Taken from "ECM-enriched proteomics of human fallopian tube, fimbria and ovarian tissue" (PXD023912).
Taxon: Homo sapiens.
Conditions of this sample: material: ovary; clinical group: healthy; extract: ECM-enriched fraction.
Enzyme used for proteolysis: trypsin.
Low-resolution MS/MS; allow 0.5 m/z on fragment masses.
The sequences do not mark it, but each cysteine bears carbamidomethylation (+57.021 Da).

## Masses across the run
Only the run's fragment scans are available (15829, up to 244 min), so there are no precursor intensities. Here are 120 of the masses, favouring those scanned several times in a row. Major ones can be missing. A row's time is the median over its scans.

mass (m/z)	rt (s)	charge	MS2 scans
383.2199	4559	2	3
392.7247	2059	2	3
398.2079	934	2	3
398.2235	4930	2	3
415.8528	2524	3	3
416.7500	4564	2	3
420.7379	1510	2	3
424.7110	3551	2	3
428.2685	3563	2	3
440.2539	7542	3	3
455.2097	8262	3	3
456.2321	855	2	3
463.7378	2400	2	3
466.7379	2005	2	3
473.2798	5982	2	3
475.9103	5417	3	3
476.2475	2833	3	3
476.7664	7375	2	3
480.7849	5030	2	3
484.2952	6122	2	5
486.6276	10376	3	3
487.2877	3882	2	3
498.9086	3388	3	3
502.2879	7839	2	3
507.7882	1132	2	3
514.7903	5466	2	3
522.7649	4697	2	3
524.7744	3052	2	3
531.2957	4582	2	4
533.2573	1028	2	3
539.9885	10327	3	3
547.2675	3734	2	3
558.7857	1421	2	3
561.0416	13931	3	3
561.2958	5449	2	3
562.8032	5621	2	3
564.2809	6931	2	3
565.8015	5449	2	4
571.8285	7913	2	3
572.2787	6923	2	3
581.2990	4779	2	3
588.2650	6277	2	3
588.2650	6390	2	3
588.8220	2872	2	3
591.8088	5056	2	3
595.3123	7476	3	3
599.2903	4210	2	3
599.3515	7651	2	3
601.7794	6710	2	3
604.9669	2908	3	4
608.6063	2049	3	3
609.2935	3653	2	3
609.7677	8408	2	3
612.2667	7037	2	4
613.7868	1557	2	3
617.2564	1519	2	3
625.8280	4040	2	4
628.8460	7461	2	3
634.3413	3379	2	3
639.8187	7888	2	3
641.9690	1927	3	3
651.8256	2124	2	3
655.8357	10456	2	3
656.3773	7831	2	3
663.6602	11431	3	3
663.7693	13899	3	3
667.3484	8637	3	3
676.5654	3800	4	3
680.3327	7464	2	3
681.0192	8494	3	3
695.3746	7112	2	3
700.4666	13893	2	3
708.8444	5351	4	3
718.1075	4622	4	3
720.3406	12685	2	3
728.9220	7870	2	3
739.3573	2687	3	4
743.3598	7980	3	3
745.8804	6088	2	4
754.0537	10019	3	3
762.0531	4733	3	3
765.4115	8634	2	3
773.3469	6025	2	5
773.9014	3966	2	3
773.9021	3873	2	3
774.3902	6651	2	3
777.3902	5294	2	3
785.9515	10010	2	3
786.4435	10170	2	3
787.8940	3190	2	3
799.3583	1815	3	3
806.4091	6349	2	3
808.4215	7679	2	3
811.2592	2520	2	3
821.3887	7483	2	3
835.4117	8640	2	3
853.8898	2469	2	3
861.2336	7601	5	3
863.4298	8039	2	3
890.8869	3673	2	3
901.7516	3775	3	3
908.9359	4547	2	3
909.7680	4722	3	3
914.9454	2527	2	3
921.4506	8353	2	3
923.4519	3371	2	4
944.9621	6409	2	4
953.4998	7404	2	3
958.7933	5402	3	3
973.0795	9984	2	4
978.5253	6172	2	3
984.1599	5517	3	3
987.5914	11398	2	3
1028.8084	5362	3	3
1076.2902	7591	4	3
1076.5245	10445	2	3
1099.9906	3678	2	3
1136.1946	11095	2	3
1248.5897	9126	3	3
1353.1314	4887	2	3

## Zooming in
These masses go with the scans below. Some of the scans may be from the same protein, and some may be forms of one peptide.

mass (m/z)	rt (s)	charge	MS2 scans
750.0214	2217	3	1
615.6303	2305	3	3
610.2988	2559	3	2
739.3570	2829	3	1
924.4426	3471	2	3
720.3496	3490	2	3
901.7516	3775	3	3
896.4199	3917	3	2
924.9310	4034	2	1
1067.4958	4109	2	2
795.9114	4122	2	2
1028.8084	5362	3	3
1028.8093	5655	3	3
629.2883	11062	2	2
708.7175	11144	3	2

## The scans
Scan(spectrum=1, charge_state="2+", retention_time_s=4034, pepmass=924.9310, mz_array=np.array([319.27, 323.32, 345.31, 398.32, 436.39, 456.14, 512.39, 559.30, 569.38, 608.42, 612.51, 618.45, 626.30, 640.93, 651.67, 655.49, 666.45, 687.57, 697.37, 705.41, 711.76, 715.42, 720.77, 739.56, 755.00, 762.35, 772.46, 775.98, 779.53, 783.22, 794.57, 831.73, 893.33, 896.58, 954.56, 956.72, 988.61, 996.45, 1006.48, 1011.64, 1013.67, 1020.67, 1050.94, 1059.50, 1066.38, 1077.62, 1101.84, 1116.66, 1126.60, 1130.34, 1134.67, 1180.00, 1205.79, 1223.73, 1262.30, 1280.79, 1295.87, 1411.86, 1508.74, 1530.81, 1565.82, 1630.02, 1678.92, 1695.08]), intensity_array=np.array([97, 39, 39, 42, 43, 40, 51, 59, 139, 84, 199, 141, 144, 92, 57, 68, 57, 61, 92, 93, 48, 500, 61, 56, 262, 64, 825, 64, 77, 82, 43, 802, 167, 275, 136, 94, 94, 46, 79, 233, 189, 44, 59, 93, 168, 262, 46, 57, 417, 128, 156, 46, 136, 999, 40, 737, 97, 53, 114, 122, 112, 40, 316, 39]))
ID: GP(ox)P(ox)GPMGPP(ox)GLAGPP(ox)GESGR
How sure: fair
Close rivals: nothing close
Source protein: Collagen alpha-1(I) chain (COL1A1, P02452), if the peptide is right
Explained peaks: y3 (319.27); b4-H2O (323.32); b6 (569.38); b7-H2O (608.42); y13++ (612.51); y6 (618.45); b7 (626.30); y14++ (640.93); y7-H2O or y15-H2O++ (697.37); b8-H2O (705.41); y7 (715.42); y16++ (755.00); y8 (772.46); y19++ (896.58); y10 (956.72); b11-H2O (988.61); b11 (1006.48); y11 (1013.67); b12 (1077.62); b13-H2O (1116.66); y12 (1126.60); b13 (1134.67); y13-H2O (1205.79); y13 (1223.73); y14 (1280.79); y15 (1411.86); y16 (1508.74); b17 (1530.81); y17 (1565.82); y18 (1678.92)

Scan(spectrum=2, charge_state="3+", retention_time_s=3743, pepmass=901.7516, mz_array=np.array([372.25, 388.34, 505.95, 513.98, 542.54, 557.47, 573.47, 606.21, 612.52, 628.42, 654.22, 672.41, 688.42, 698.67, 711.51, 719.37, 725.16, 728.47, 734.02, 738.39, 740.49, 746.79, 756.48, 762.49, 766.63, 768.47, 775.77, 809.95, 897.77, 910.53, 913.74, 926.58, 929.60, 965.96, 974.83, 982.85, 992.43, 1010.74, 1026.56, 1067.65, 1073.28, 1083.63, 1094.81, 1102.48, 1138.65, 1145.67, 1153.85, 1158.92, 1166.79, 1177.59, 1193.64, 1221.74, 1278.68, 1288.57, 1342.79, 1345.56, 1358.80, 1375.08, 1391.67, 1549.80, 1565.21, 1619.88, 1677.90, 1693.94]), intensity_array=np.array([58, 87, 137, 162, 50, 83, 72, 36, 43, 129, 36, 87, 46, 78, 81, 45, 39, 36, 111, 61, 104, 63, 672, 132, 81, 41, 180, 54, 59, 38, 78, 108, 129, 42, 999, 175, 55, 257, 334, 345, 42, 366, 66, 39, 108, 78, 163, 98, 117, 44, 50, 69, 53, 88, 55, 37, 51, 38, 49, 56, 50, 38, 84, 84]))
ID: GAP(ox)GDRGEPGPP(ox)GPAGFAGPP(ox)GADGQP(ox)GAK
How sure: speculative
Close rivals: GAP(ox)GDRGEP(ox)GPPGPAGFAGPP(ox)GADGQP(ox)GAK - speculative; GAP(ox)GDRGEP(ox)GPP(ox)GPAGFAGPP(ox)GADGQPGAK - speculative
Same sequence; the site is what is uncertain.
Source protein: Collagen alpha-1(I) chain (COL1A1, P02452), if the peptide is right
Explained peaks under the best match: y4 (388.34); y11++ (513.98); y6 (573.47); y7 (688.42); a8 (728.47); b8-H2O (738.39); b8 (756.48); b17-H2O++ (766.63); b17++ (775.77); y20++ (897.77); b10 (910.53); y10 (929.60); y22++ (974.83); y11 (1026.56); y24++ (1067.65); y12 (1083.63); b25++ (1094.81); y25++ (1145.67); b26++ (1158.92); b13 (1177.59); y28++ (1288.57); y15 (1358.80); b17 (1549.80); b19 (1677.90)

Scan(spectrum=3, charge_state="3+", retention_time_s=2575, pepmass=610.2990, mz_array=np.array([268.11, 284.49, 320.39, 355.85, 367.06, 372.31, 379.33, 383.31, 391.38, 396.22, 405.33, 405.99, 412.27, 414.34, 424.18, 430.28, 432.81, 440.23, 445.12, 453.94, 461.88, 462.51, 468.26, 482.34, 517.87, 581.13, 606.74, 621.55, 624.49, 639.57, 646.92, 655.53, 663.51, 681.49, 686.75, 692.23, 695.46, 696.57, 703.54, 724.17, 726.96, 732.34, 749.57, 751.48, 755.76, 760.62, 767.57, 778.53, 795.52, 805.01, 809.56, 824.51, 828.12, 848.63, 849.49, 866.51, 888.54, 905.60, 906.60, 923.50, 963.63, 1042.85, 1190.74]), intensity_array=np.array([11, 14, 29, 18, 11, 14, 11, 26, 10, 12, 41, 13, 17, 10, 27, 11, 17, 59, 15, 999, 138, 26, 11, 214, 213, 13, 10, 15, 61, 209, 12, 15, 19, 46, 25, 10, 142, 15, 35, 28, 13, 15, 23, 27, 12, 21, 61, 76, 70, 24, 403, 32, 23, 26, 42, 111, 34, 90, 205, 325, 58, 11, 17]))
ID: VGP(ox)P(ox)GPSGNAGPP(ox)GPP(ox)GPAGK
How sure: tentative
Close rivals: VGPP(ox)GP(ox)SGNAGPP(ox)GPP(ox)GPAGK - speculative
Same sequence; the site is what is uncertain.
Source protein: Collagen alpha-1(I) chain (COL1A1, P02452), if the peptide is right
Explained peaks under the best match: y7++ (320.39); b4 (383.31); y9++ (405.33); b5 (440.23); y10++ (453.94); b11++ (462.51); y11++ (482.34); y12++ (517.87); b7 (624.49); y7 (639.57); b8 (681.49); y16++ (695.46); y17++ (724.17); a9 (767.57); b9 (795.52); y9 (809.56); y19-H2O++ (828.12); b10-NH3 (849.49); b10 (866.51); b11-H2O (905.60); y10 (906.60); b11 (923.50); y11 (963.63)

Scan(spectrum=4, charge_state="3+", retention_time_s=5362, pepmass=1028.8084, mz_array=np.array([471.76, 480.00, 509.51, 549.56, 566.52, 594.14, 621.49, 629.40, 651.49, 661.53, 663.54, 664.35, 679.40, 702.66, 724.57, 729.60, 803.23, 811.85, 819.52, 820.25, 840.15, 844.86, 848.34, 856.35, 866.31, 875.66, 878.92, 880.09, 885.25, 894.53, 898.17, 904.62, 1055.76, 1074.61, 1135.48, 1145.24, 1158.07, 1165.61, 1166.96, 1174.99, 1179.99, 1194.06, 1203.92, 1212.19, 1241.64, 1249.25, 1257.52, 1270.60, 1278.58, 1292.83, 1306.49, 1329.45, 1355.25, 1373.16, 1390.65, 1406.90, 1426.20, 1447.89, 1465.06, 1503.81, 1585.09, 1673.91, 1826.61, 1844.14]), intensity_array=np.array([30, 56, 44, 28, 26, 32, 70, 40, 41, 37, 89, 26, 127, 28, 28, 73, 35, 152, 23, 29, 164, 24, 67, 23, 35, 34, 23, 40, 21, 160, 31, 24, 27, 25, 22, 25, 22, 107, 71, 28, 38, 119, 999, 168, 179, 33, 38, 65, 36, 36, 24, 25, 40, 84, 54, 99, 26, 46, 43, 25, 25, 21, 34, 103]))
ID: GLP(ox)GPP(ox)GAP(ox)GPQGFQGPPGEP(ox)GEP(ox)GASGPMGPR
How sure: speculative
Close rivals: nothing close
Source protein: Collagen alpha-1(I) chain (COL1A1, P02452), if the peptide is right
Explained peaks: y13++ (621.49); b8-H2O (661.53); b8 (679.40); y17++ (811.85); y18++ (840.15); b12 (1074.61); y25++ (1203.92); y13 (1241.64); b14 (1278.58); b15 (1406.90); b20 (1844.14)

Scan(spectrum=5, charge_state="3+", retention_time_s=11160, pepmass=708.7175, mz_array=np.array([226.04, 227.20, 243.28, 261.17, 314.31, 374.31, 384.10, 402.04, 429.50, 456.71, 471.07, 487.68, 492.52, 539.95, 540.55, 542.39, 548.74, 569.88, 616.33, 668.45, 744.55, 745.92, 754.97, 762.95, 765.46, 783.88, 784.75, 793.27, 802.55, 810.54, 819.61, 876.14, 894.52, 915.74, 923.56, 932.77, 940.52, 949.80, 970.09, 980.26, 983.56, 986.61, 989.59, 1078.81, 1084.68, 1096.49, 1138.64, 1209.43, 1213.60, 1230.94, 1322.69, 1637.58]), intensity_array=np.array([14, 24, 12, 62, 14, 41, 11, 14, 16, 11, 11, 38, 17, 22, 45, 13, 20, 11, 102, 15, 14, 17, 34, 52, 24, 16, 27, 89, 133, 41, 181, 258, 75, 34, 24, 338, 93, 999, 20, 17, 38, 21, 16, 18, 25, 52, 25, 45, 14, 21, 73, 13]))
ID: ILPDTPQEPFALWEILNK
How sure: firm
Close rivals: nothing close
Source protein: Collagen alpha-1(XIV) chain (COL14A1, Q05707)
Explained peaks: b2 (227.20); y2 (261.17); y3 (374.31); b5 (540.55); y5 or y10++ (616.33); b13++ (754.97); b7 (765.46); y13++ (793.27); y6 (802.55); b14-H2O++ (810.54); b14++ (819.61); b15++ (876.14); b8 (894.52); y7 (915.74); b16-H2O++ (923.56); b16++ (932.77); y16-H2O++ (940.52); y16++ (949.80); y8 (986.61); b10 (1138.64); b11 (1209.43); y10 (1230.94); b12 (1322.69)

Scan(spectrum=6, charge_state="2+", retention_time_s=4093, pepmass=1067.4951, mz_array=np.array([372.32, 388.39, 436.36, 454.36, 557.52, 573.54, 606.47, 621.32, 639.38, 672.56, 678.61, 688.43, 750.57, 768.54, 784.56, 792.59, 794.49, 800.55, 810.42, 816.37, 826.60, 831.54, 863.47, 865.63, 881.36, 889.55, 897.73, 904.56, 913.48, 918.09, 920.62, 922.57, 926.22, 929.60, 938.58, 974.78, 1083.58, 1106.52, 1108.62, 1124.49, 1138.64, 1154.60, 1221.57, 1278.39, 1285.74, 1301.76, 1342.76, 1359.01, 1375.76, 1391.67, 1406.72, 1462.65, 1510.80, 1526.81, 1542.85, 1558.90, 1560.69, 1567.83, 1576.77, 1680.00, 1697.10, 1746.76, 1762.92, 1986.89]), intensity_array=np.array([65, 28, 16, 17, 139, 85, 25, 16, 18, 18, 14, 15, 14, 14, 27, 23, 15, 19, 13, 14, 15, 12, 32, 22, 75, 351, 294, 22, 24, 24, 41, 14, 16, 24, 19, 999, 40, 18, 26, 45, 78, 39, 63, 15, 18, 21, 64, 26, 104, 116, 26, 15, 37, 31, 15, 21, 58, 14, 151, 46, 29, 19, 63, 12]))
ID: GEP(ox)GPP(ox)GPAGFAGPP(ox)GADGQPGAK
How sure: fair
Close rivals: nothing close
Source protein: Collagen alpha-1(I) chain (COL1A1, P02452), if the peptide is right
Explained peaks: y4 (372.32); y6 (557.52); b7-H2O (606.47); y18++ (784.56); b9 (792.59); y9 (800.55); y20++ (889.55); y10 (913.48); y21++ (918.09); y22++ (974.78); b13-H2O (1106.52); b13 (1124.49); y13 (1138.64); b14 (1221.57); y15 (1342.76); b16 (1391.67); y17 (1510.80); b18-NH3 (1560.69); b20 (1762.92)

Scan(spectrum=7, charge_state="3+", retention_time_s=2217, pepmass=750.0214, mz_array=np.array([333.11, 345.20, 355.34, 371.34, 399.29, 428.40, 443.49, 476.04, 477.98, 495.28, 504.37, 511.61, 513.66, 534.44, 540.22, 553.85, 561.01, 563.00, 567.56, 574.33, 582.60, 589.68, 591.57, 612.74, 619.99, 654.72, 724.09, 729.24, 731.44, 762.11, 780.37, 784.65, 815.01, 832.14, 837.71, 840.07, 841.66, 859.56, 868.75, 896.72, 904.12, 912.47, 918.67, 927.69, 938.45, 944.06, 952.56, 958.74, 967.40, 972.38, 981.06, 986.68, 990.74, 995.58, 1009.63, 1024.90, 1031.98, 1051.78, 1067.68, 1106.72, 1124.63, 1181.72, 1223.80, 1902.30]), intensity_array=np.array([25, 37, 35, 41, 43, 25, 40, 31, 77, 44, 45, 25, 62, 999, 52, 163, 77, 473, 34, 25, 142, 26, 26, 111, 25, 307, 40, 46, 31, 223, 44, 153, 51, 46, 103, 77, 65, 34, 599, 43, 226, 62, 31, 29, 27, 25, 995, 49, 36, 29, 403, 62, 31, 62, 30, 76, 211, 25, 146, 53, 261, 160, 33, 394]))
ID: GETGPAGRP(ox)GEVGP(ox)P(ox)GPP(ox)GP(ox)AGEK
How sure: tentative
Close rivals: GETGPAGRP(ox)GEVGP(ox)P(ox)GP(ox)P(ox)GPAGEK - speculative
Same sequence; the site is what is uncertain.
Source protein: Collagen alpha-1(I) chain (COL1A1, P02452), if the peptide is right
Explained peaks under the best match: b4 (345.20); y10++ (477.98); b6-H2O (495.28); y11++ (534.44); b12-H2O++ or y12-H2O++ (553.85); y12++ or b12++ (563.00); y6 (574.33); b13-H2O++ (582.60); b13++ (591.57); y13++ (612.74); y21+++ (654.72); b16-H2O++ (724.09); y16++ (762.11); y8 (784.65); b18++ (837.71); y17++ (840.07); y9 (841.66); y18-H2O++ (859.56); y18++ (868.75); b10 (896.72); y19++ (904.12); y20++ (952.56); b21++ (958.74); y21++ (981.06); y22++ (1031.98); b23++ (1051.78); y11 (1067.68); y12 or b12 (1124.63); b13 (1181.72); y13 (1223.80)

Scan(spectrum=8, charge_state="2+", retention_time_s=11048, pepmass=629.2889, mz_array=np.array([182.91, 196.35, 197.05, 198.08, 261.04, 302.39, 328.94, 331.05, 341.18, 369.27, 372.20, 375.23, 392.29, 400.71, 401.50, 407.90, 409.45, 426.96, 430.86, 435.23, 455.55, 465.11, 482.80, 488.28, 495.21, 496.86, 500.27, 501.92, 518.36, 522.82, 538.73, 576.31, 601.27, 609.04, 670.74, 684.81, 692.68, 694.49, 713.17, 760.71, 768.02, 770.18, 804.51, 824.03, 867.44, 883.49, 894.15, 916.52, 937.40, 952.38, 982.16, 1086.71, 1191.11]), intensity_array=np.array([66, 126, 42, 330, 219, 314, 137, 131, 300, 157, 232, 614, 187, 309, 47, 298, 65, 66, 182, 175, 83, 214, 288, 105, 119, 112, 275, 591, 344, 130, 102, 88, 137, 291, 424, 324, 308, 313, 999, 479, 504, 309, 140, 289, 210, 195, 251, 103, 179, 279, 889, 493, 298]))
ID: (carb)-MMEMFGLVEK
How sure: good
Close rivals: nothing close
Source protein: Collagen alpha-1(XIV) chain (COL14A1, Q05707)
Explained peaks: y3 (375.23); b3 (435.23); y4 (488.28); b5 (713.17); b6 (770.18); b7 (883.49); y8 (952.38); b8 (982.16)

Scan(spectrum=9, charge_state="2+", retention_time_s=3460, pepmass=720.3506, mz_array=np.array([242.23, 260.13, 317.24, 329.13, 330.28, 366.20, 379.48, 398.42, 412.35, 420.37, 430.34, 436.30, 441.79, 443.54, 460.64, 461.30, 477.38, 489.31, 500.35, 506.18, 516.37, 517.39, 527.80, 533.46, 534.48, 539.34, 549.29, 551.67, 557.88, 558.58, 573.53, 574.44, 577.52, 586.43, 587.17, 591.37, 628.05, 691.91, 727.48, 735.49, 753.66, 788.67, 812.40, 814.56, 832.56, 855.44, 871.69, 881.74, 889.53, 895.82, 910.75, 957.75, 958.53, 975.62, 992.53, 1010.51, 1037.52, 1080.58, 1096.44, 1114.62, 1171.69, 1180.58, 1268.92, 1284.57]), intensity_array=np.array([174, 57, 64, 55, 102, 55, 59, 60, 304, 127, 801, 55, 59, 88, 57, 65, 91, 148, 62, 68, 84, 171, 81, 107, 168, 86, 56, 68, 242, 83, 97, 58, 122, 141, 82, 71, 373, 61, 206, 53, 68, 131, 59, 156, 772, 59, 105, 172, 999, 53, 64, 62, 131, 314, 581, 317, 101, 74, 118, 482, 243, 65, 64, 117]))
ID: not identified

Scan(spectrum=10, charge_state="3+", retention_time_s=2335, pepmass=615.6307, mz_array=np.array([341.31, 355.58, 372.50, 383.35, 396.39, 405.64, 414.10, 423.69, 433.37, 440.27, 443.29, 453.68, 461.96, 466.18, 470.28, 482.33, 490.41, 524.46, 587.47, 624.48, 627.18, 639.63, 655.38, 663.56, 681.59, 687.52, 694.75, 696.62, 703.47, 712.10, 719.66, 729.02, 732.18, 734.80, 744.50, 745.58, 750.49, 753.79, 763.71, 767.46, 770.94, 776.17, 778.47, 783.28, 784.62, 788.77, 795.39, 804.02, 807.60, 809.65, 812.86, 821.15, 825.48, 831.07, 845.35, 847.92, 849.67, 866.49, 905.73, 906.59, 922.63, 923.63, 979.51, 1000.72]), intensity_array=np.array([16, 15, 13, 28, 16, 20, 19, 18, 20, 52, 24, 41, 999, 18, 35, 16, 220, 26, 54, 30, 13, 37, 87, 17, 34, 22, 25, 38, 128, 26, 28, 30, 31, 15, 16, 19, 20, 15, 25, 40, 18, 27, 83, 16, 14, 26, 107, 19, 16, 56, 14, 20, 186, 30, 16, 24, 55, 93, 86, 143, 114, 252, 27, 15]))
ID: VGP(ox)P(ox)GPSGNAGPP(ox)GP(ox)P(ox)GPAGK
How sure: tentative
Close rivals: VGP(ox)P(ox)GPSGNAGPP(ox)GPP(ox)GP(ox)AGK - speculative; VGP(ox)P(ox)GPSGNAGP(ox)P(ox)GPP(ox)GPAGK - speculative
Same sequence; the site is what is uncertain.
Source protein: Collagen alpha-1(I) chain (COL1A1, P02452), if the peptide is right
Explained peaks under the best match: b4 (383.35); b5 (440.27); y10++ (461.96); y11++ (490.41); y6-H2O (524.46); b7 (624.48); y7 (655.38); b8 (681.59); y16++ (703.47); y17++ (732.18); b9-NH3 (778.47); b9 (795.39); y9 (825.48); b10 (866.49); y10 (922.63); b11 (923.63); y11 (979.51)

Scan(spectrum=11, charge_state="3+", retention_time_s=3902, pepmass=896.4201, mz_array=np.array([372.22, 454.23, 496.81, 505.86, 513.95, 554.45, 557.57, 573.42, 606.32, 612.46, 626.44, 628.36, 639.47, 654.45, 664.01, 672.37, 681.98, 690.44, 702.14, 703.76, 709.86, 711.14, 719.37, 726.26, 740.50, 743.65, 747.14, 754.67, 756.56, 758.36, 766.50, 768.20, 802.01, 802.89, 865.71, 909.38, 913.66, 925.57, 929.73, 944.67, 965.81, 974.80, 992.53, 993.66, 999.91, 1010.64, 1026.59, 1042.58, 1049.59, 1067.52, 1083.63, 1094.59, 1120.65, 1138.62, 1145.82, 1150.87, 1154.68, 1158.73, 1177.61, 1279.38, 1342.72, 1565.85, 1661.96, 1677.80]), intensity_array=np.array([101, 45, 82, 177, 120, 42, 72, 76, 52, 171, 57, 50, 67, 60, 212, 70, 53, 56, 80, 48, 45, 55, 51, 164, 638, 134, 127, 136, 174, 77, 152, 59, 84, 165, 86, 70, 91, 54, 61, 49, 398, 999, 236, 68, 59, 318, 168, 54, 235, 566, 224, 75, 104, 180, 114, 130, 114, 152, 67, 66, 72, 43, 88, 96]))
ID: GAPGDRGEP(ox)GPP(ox)GPAGFAGPP(ox)GADGQPGAK
How sure: tentative
Close rivals: GAP(ox)GDRGEP(ox)GPPGPAGFAGPP(ox)GADGQPGAK - speculative
Same sequence; the site is what is uncertain.
Source protein: Collagen alpha-1(I) chain (COL1A1, P02452), if the peptide is right
Explained peaks under the best match: y4 or y8++ (372.22); y11++ (505.86); b6 (554.45); y6 (557.57); y7-H2O (654.45); y7 (672.37); b16++ (702.14); b8 (740.50); y8 (743.65); y17-H2O++ (747.14); b17-H2O++ (766.50); b18-H2O++ (802.01); y10 (913.66); b21++ (944.67); y22-H2O++ (965.81); y22++ (974.80); y11-H2O (992.53); y11 (1010.64); y12-H2O (1049.59); y12 or y24++ (1067.52); b25++ (1094.59); b12 (1120.65); y13 (1138.62); y25++ (1145.82); b26++ (1158.73); b13 (1177.61); y15 (1342.72); b19 (1677.80)

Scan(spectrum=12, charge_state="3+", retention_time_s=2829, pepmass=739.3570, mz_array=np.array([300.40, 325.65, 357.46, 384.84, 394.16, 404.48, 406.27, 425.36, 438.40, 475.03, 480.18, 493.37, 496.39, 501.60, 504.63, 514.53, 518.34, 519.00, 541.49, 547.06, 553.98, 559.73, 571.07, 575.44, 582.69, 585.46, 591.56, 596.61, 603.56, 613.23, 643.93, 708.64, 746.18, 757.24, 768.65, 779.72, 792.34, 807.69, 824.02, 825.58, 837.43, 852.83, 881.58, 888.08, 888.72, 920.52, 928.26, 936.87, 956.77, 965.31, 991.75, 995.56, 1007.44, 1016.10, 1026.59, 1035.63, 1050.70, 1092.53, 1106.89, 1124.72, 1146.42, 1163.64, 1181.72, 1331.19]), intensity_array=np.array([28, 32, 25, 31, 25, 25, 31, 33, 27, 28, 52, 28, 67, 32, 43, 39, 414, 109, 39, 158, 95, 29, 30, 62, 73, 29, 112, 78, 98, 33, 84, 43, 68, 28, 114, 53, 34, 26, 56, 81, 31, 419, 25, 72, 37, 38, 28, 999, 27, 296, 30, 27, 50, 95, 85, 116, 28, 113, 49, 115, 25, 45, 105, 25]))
ID: GETGPAGRP(ox)GEVGPP(ox)GPP(ox)GPAGEK
How sure: fair
Close rivals: nothing close
Source protein: Collagen alpha-1(I) chain (COL1A1, P02452), if the peptide is right
Explained peaks: y8++ (384.84); y11++ (518.34); y12++ (547.06); b12-H2O++ (553.98); b13++ (591.56); y13++ (596.61); y21+++ (643.93); y16++ (746.18); y8 (768.65); y17++ (824.02); y9 (825.58); y18++ (852.83); y19++ (888.08); y20++ (936.87); y21++ (965.31); b23-H2O++ (1026.59); y11 (1035.63); y12 (1092.53); b12 (1124.72); b13-H2O (1163.64); b13 (1181.72)

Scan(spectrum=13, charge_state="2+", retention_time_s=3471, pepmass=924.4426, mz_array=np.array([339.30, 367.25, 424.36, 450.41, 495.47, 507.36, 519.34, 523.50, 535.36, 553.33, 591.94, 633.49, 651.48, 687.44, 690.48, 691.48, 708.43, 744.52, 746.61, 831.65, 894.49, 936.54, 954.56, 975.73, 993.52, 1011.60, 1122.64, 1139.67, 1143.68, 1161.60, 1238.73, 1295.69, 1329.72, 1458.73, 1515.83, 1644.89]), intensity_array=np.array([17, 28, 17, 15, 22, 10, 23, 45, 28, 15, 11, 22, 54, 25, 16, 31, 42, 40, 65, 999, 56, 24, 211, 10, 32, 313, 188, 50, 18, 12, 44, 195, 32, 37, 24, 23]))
ID: GEP(ox)GPVGVQGPP(ox)GPAGEEGK
How sure: fair
Close rivals: nothing close
Source protein: Collagen alpha-1(I) chain (COL1A1, P02452), if the peptide is right
Explained peaks: b4-H2O (339.30); y5 (519.34); b6-H2O (535.36); b6 (553.33); y7 (687.44); b8-H2O (691.48); y8 (744.52); y16++ (746.61); y18++ (831.65); b10 (894.49); y10-H2O (936.54); y10 (954.56); y11-H2O (993.52); y11 (1011.60); y12-NH3 (1122.64); y12 (1139.67); b13-H2O (1143.68); b13 (1161.60); y13 (1238.73); y14 (1295.69); b15 (1329.72); b17 (1515.83)

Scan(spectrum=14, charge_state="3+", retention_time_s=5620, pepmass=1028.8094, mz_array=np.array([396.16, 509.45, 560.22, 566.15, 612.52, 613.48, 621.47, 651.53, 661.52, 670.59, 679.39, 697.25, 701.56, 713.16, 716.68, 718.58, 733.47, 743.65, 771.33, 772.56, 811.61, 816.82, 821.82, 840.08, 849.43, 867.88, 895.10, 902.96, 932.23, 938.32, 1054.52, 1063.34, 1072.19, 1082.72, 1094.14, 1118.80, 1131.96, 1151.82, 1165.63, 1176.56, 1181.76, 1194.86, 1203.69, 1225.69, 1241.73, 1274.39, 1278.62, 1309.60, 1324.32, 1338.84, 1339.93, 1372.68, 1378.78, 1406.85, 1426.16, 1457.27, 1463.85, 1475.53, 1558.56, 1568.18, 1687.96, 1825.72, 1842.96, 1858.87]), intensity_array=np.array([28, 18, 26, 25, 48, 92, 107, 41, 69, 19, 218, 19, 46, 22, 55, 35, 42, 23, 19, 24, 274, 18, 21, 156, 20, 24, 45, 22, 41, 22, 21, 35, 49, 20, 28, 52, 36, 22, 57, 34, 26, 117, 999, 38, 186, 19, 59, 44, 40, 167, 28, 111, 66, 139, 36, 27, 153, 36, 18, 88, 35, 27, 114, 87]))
ID: GLP(ox)GPP(ox)GAP(ox)GPQGFQGPPGEP(ox)GEPGASGP(ox)MGPR
How sure: speculative
Close rivals: GLP(ox)GPP(ox)GAP(ox)GPQGFQGPPGEP(ox)GEPGASGPM(ox)GPR - speculative
Same sequence; the site is what is uncertain.
Source protein: Collagen alpha-1(I) chain (COL1A1, P02452), if the peptide is right
Explained peaks under the best match: y6-NH3 (613.48); y13++ (621.47); b8-H2O (661.52); b8 (679.39); y17++ (811.61); y18++ (840.08); y19-H2O++ (895.10); y11-NH3 (1054.52); b23++ (1072.19); y23++ (1118.80); y25-H2O++ (1194.86); y25++ (1203.69); y13 (1241.73); b14 (1278.62); y28++ (1324.32); y29++ (1372.68); b15 (1406.85); b16 (1463.85)

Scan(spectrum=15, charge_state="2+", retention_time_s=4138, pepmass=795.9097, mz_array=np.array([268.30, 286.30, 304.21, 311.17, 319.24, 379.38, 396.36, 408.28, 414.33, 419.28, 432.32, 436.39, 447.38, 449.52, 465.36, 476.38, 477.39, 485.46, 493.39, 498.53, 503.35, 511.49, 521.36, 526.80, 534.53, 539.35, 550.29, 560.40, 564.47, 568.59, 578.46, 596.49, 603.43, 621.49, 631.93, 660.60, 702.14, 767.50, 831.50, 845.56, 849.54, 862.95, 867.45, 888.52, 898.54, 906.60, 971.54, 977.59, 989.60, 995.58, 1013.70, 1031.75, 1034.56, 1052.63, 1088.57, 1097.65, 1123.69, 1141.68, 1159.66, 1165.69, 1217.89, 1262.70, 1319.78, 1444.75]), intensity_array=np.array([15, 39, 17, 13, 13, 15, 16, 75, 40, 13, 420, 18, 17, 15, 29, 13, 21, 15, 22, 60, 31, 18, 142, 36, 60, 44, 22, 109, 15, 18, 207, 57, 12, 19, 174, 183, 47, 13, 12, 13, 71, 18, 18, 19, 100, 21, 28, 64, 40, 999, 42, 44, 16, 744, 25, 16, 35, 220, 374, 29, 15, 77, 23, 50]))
ID: GLTGPIGPP(ox)GPAGAP(ox)GDK
How sure: fair
Close rivals: nothing close
Source protein: Collagen alpha-1(I) chain (COL1A1, P02452), if the peptide is right
Explained peaks: y3 (319.24); b5-H2O (408.28); y4-H2O (414.33); y4 (432.32); y11++ (498.53); y5 (503.35); b6-H2O (521.36); y12++ (526.80); b6 (539.35); y6 (560.40); b7-H2O (578.46); b7 (596.49); y14++ (631.93); y15++ (660.60); y16-H2O++ (702.14); b10-H2O (845.56); y10 (898.54); y11-H2O (977.59); y11 (995.58); b12-H2O (1013.70); b12 (1031.75); y12 (1052.63); b13 (1088.57); b14-H2O (1141.68); b14 (1159.66); y13 (1165.69); y14 (1262.70); y15 (1319.78); b17 (1444.75)

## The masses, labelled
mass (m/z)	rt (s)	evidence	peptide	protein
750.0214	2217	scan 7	GETGPAGRP(ox)GEVGP(ox)P(ox)GPP(ox)GP(ox)AGEK (uncertain)	COL1A1, if the peptide is right
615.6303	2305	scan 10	VGP(ox)P(ox)GPSGNAGPP(ox)GP(ox)P(ox)GPAGK (only a guess)	COL1A1, if the peptide is right
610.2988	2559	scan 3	VGP(ox)P(ox)GPSGNAGPP(ox)GPP(ox)GPAGK (only a guess)	COL1A1, if the peptide is right
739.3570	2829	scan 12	GETGPAGRP(ox)GEVGPP(ox)GPP(ox)GPAGEK (uncertain)	COL1A1, if the peptide is right
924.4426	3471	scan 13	GEP(ox)GPVGVQGPP(ox)GPAGEEGK (uncertain)	COL1A1, if the peptide is right
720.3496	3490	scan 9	unknown	-
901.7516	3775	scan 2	GAP(ox)GDRGEPGPP(ox)GPAGFAGPP(ox)GADGQP(ox)GAK (only a guess)	COL1A1, if the peptide is right
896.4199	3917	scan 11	GAPGDRGEP(ox)GPP(ox)GPAGFAGPP(ox)GADGQPGAK (uncertain)	COL1A1, if the peptide is right
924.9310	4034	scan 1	GP(ox)P(ox)GPMGPP(ox)GLAGPP(ox)GESGR (uncertain)	COL1A1, if the peptide is right
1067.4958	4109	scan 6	GEP(ox)GPP(ox)GPAGFAGPP(ox)GADGQPGAK (uncertain)	COL1A1, if the peptide is right
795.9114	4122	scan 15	GLTGPIGPP(ox)GPAGAP(ox)GDK (uncertain)	COL1A1, if the peptide is right
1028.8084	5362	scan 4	GLP(ox)GPP(ox)GAP(ox)GPQGFQGPPGEP(ox)GEP(ox)GASGPMGPR (only a guess)	COL1A1, if the peptide is right
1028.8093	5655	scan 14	GLP(ox)GPP(ox)GAP(ox)GPQGFQGPPGEP(ox)GEPGASGP(ox)MGPR (only a guess)	COL1A1, if the peptide is right
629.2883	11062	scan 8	(carb)-MMEMFGLVEK	COL14A1
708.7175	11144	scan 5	ILPDTPQEPFALWEILNK	COL14A1

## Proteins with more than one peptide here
- Scans 5 and 8: 2 peptides of Collagen alpha-1(XIV) chain (COL14A1, Q05707). These scans cover residues 1232-1241 and 1294-1311 of its 1796 residues.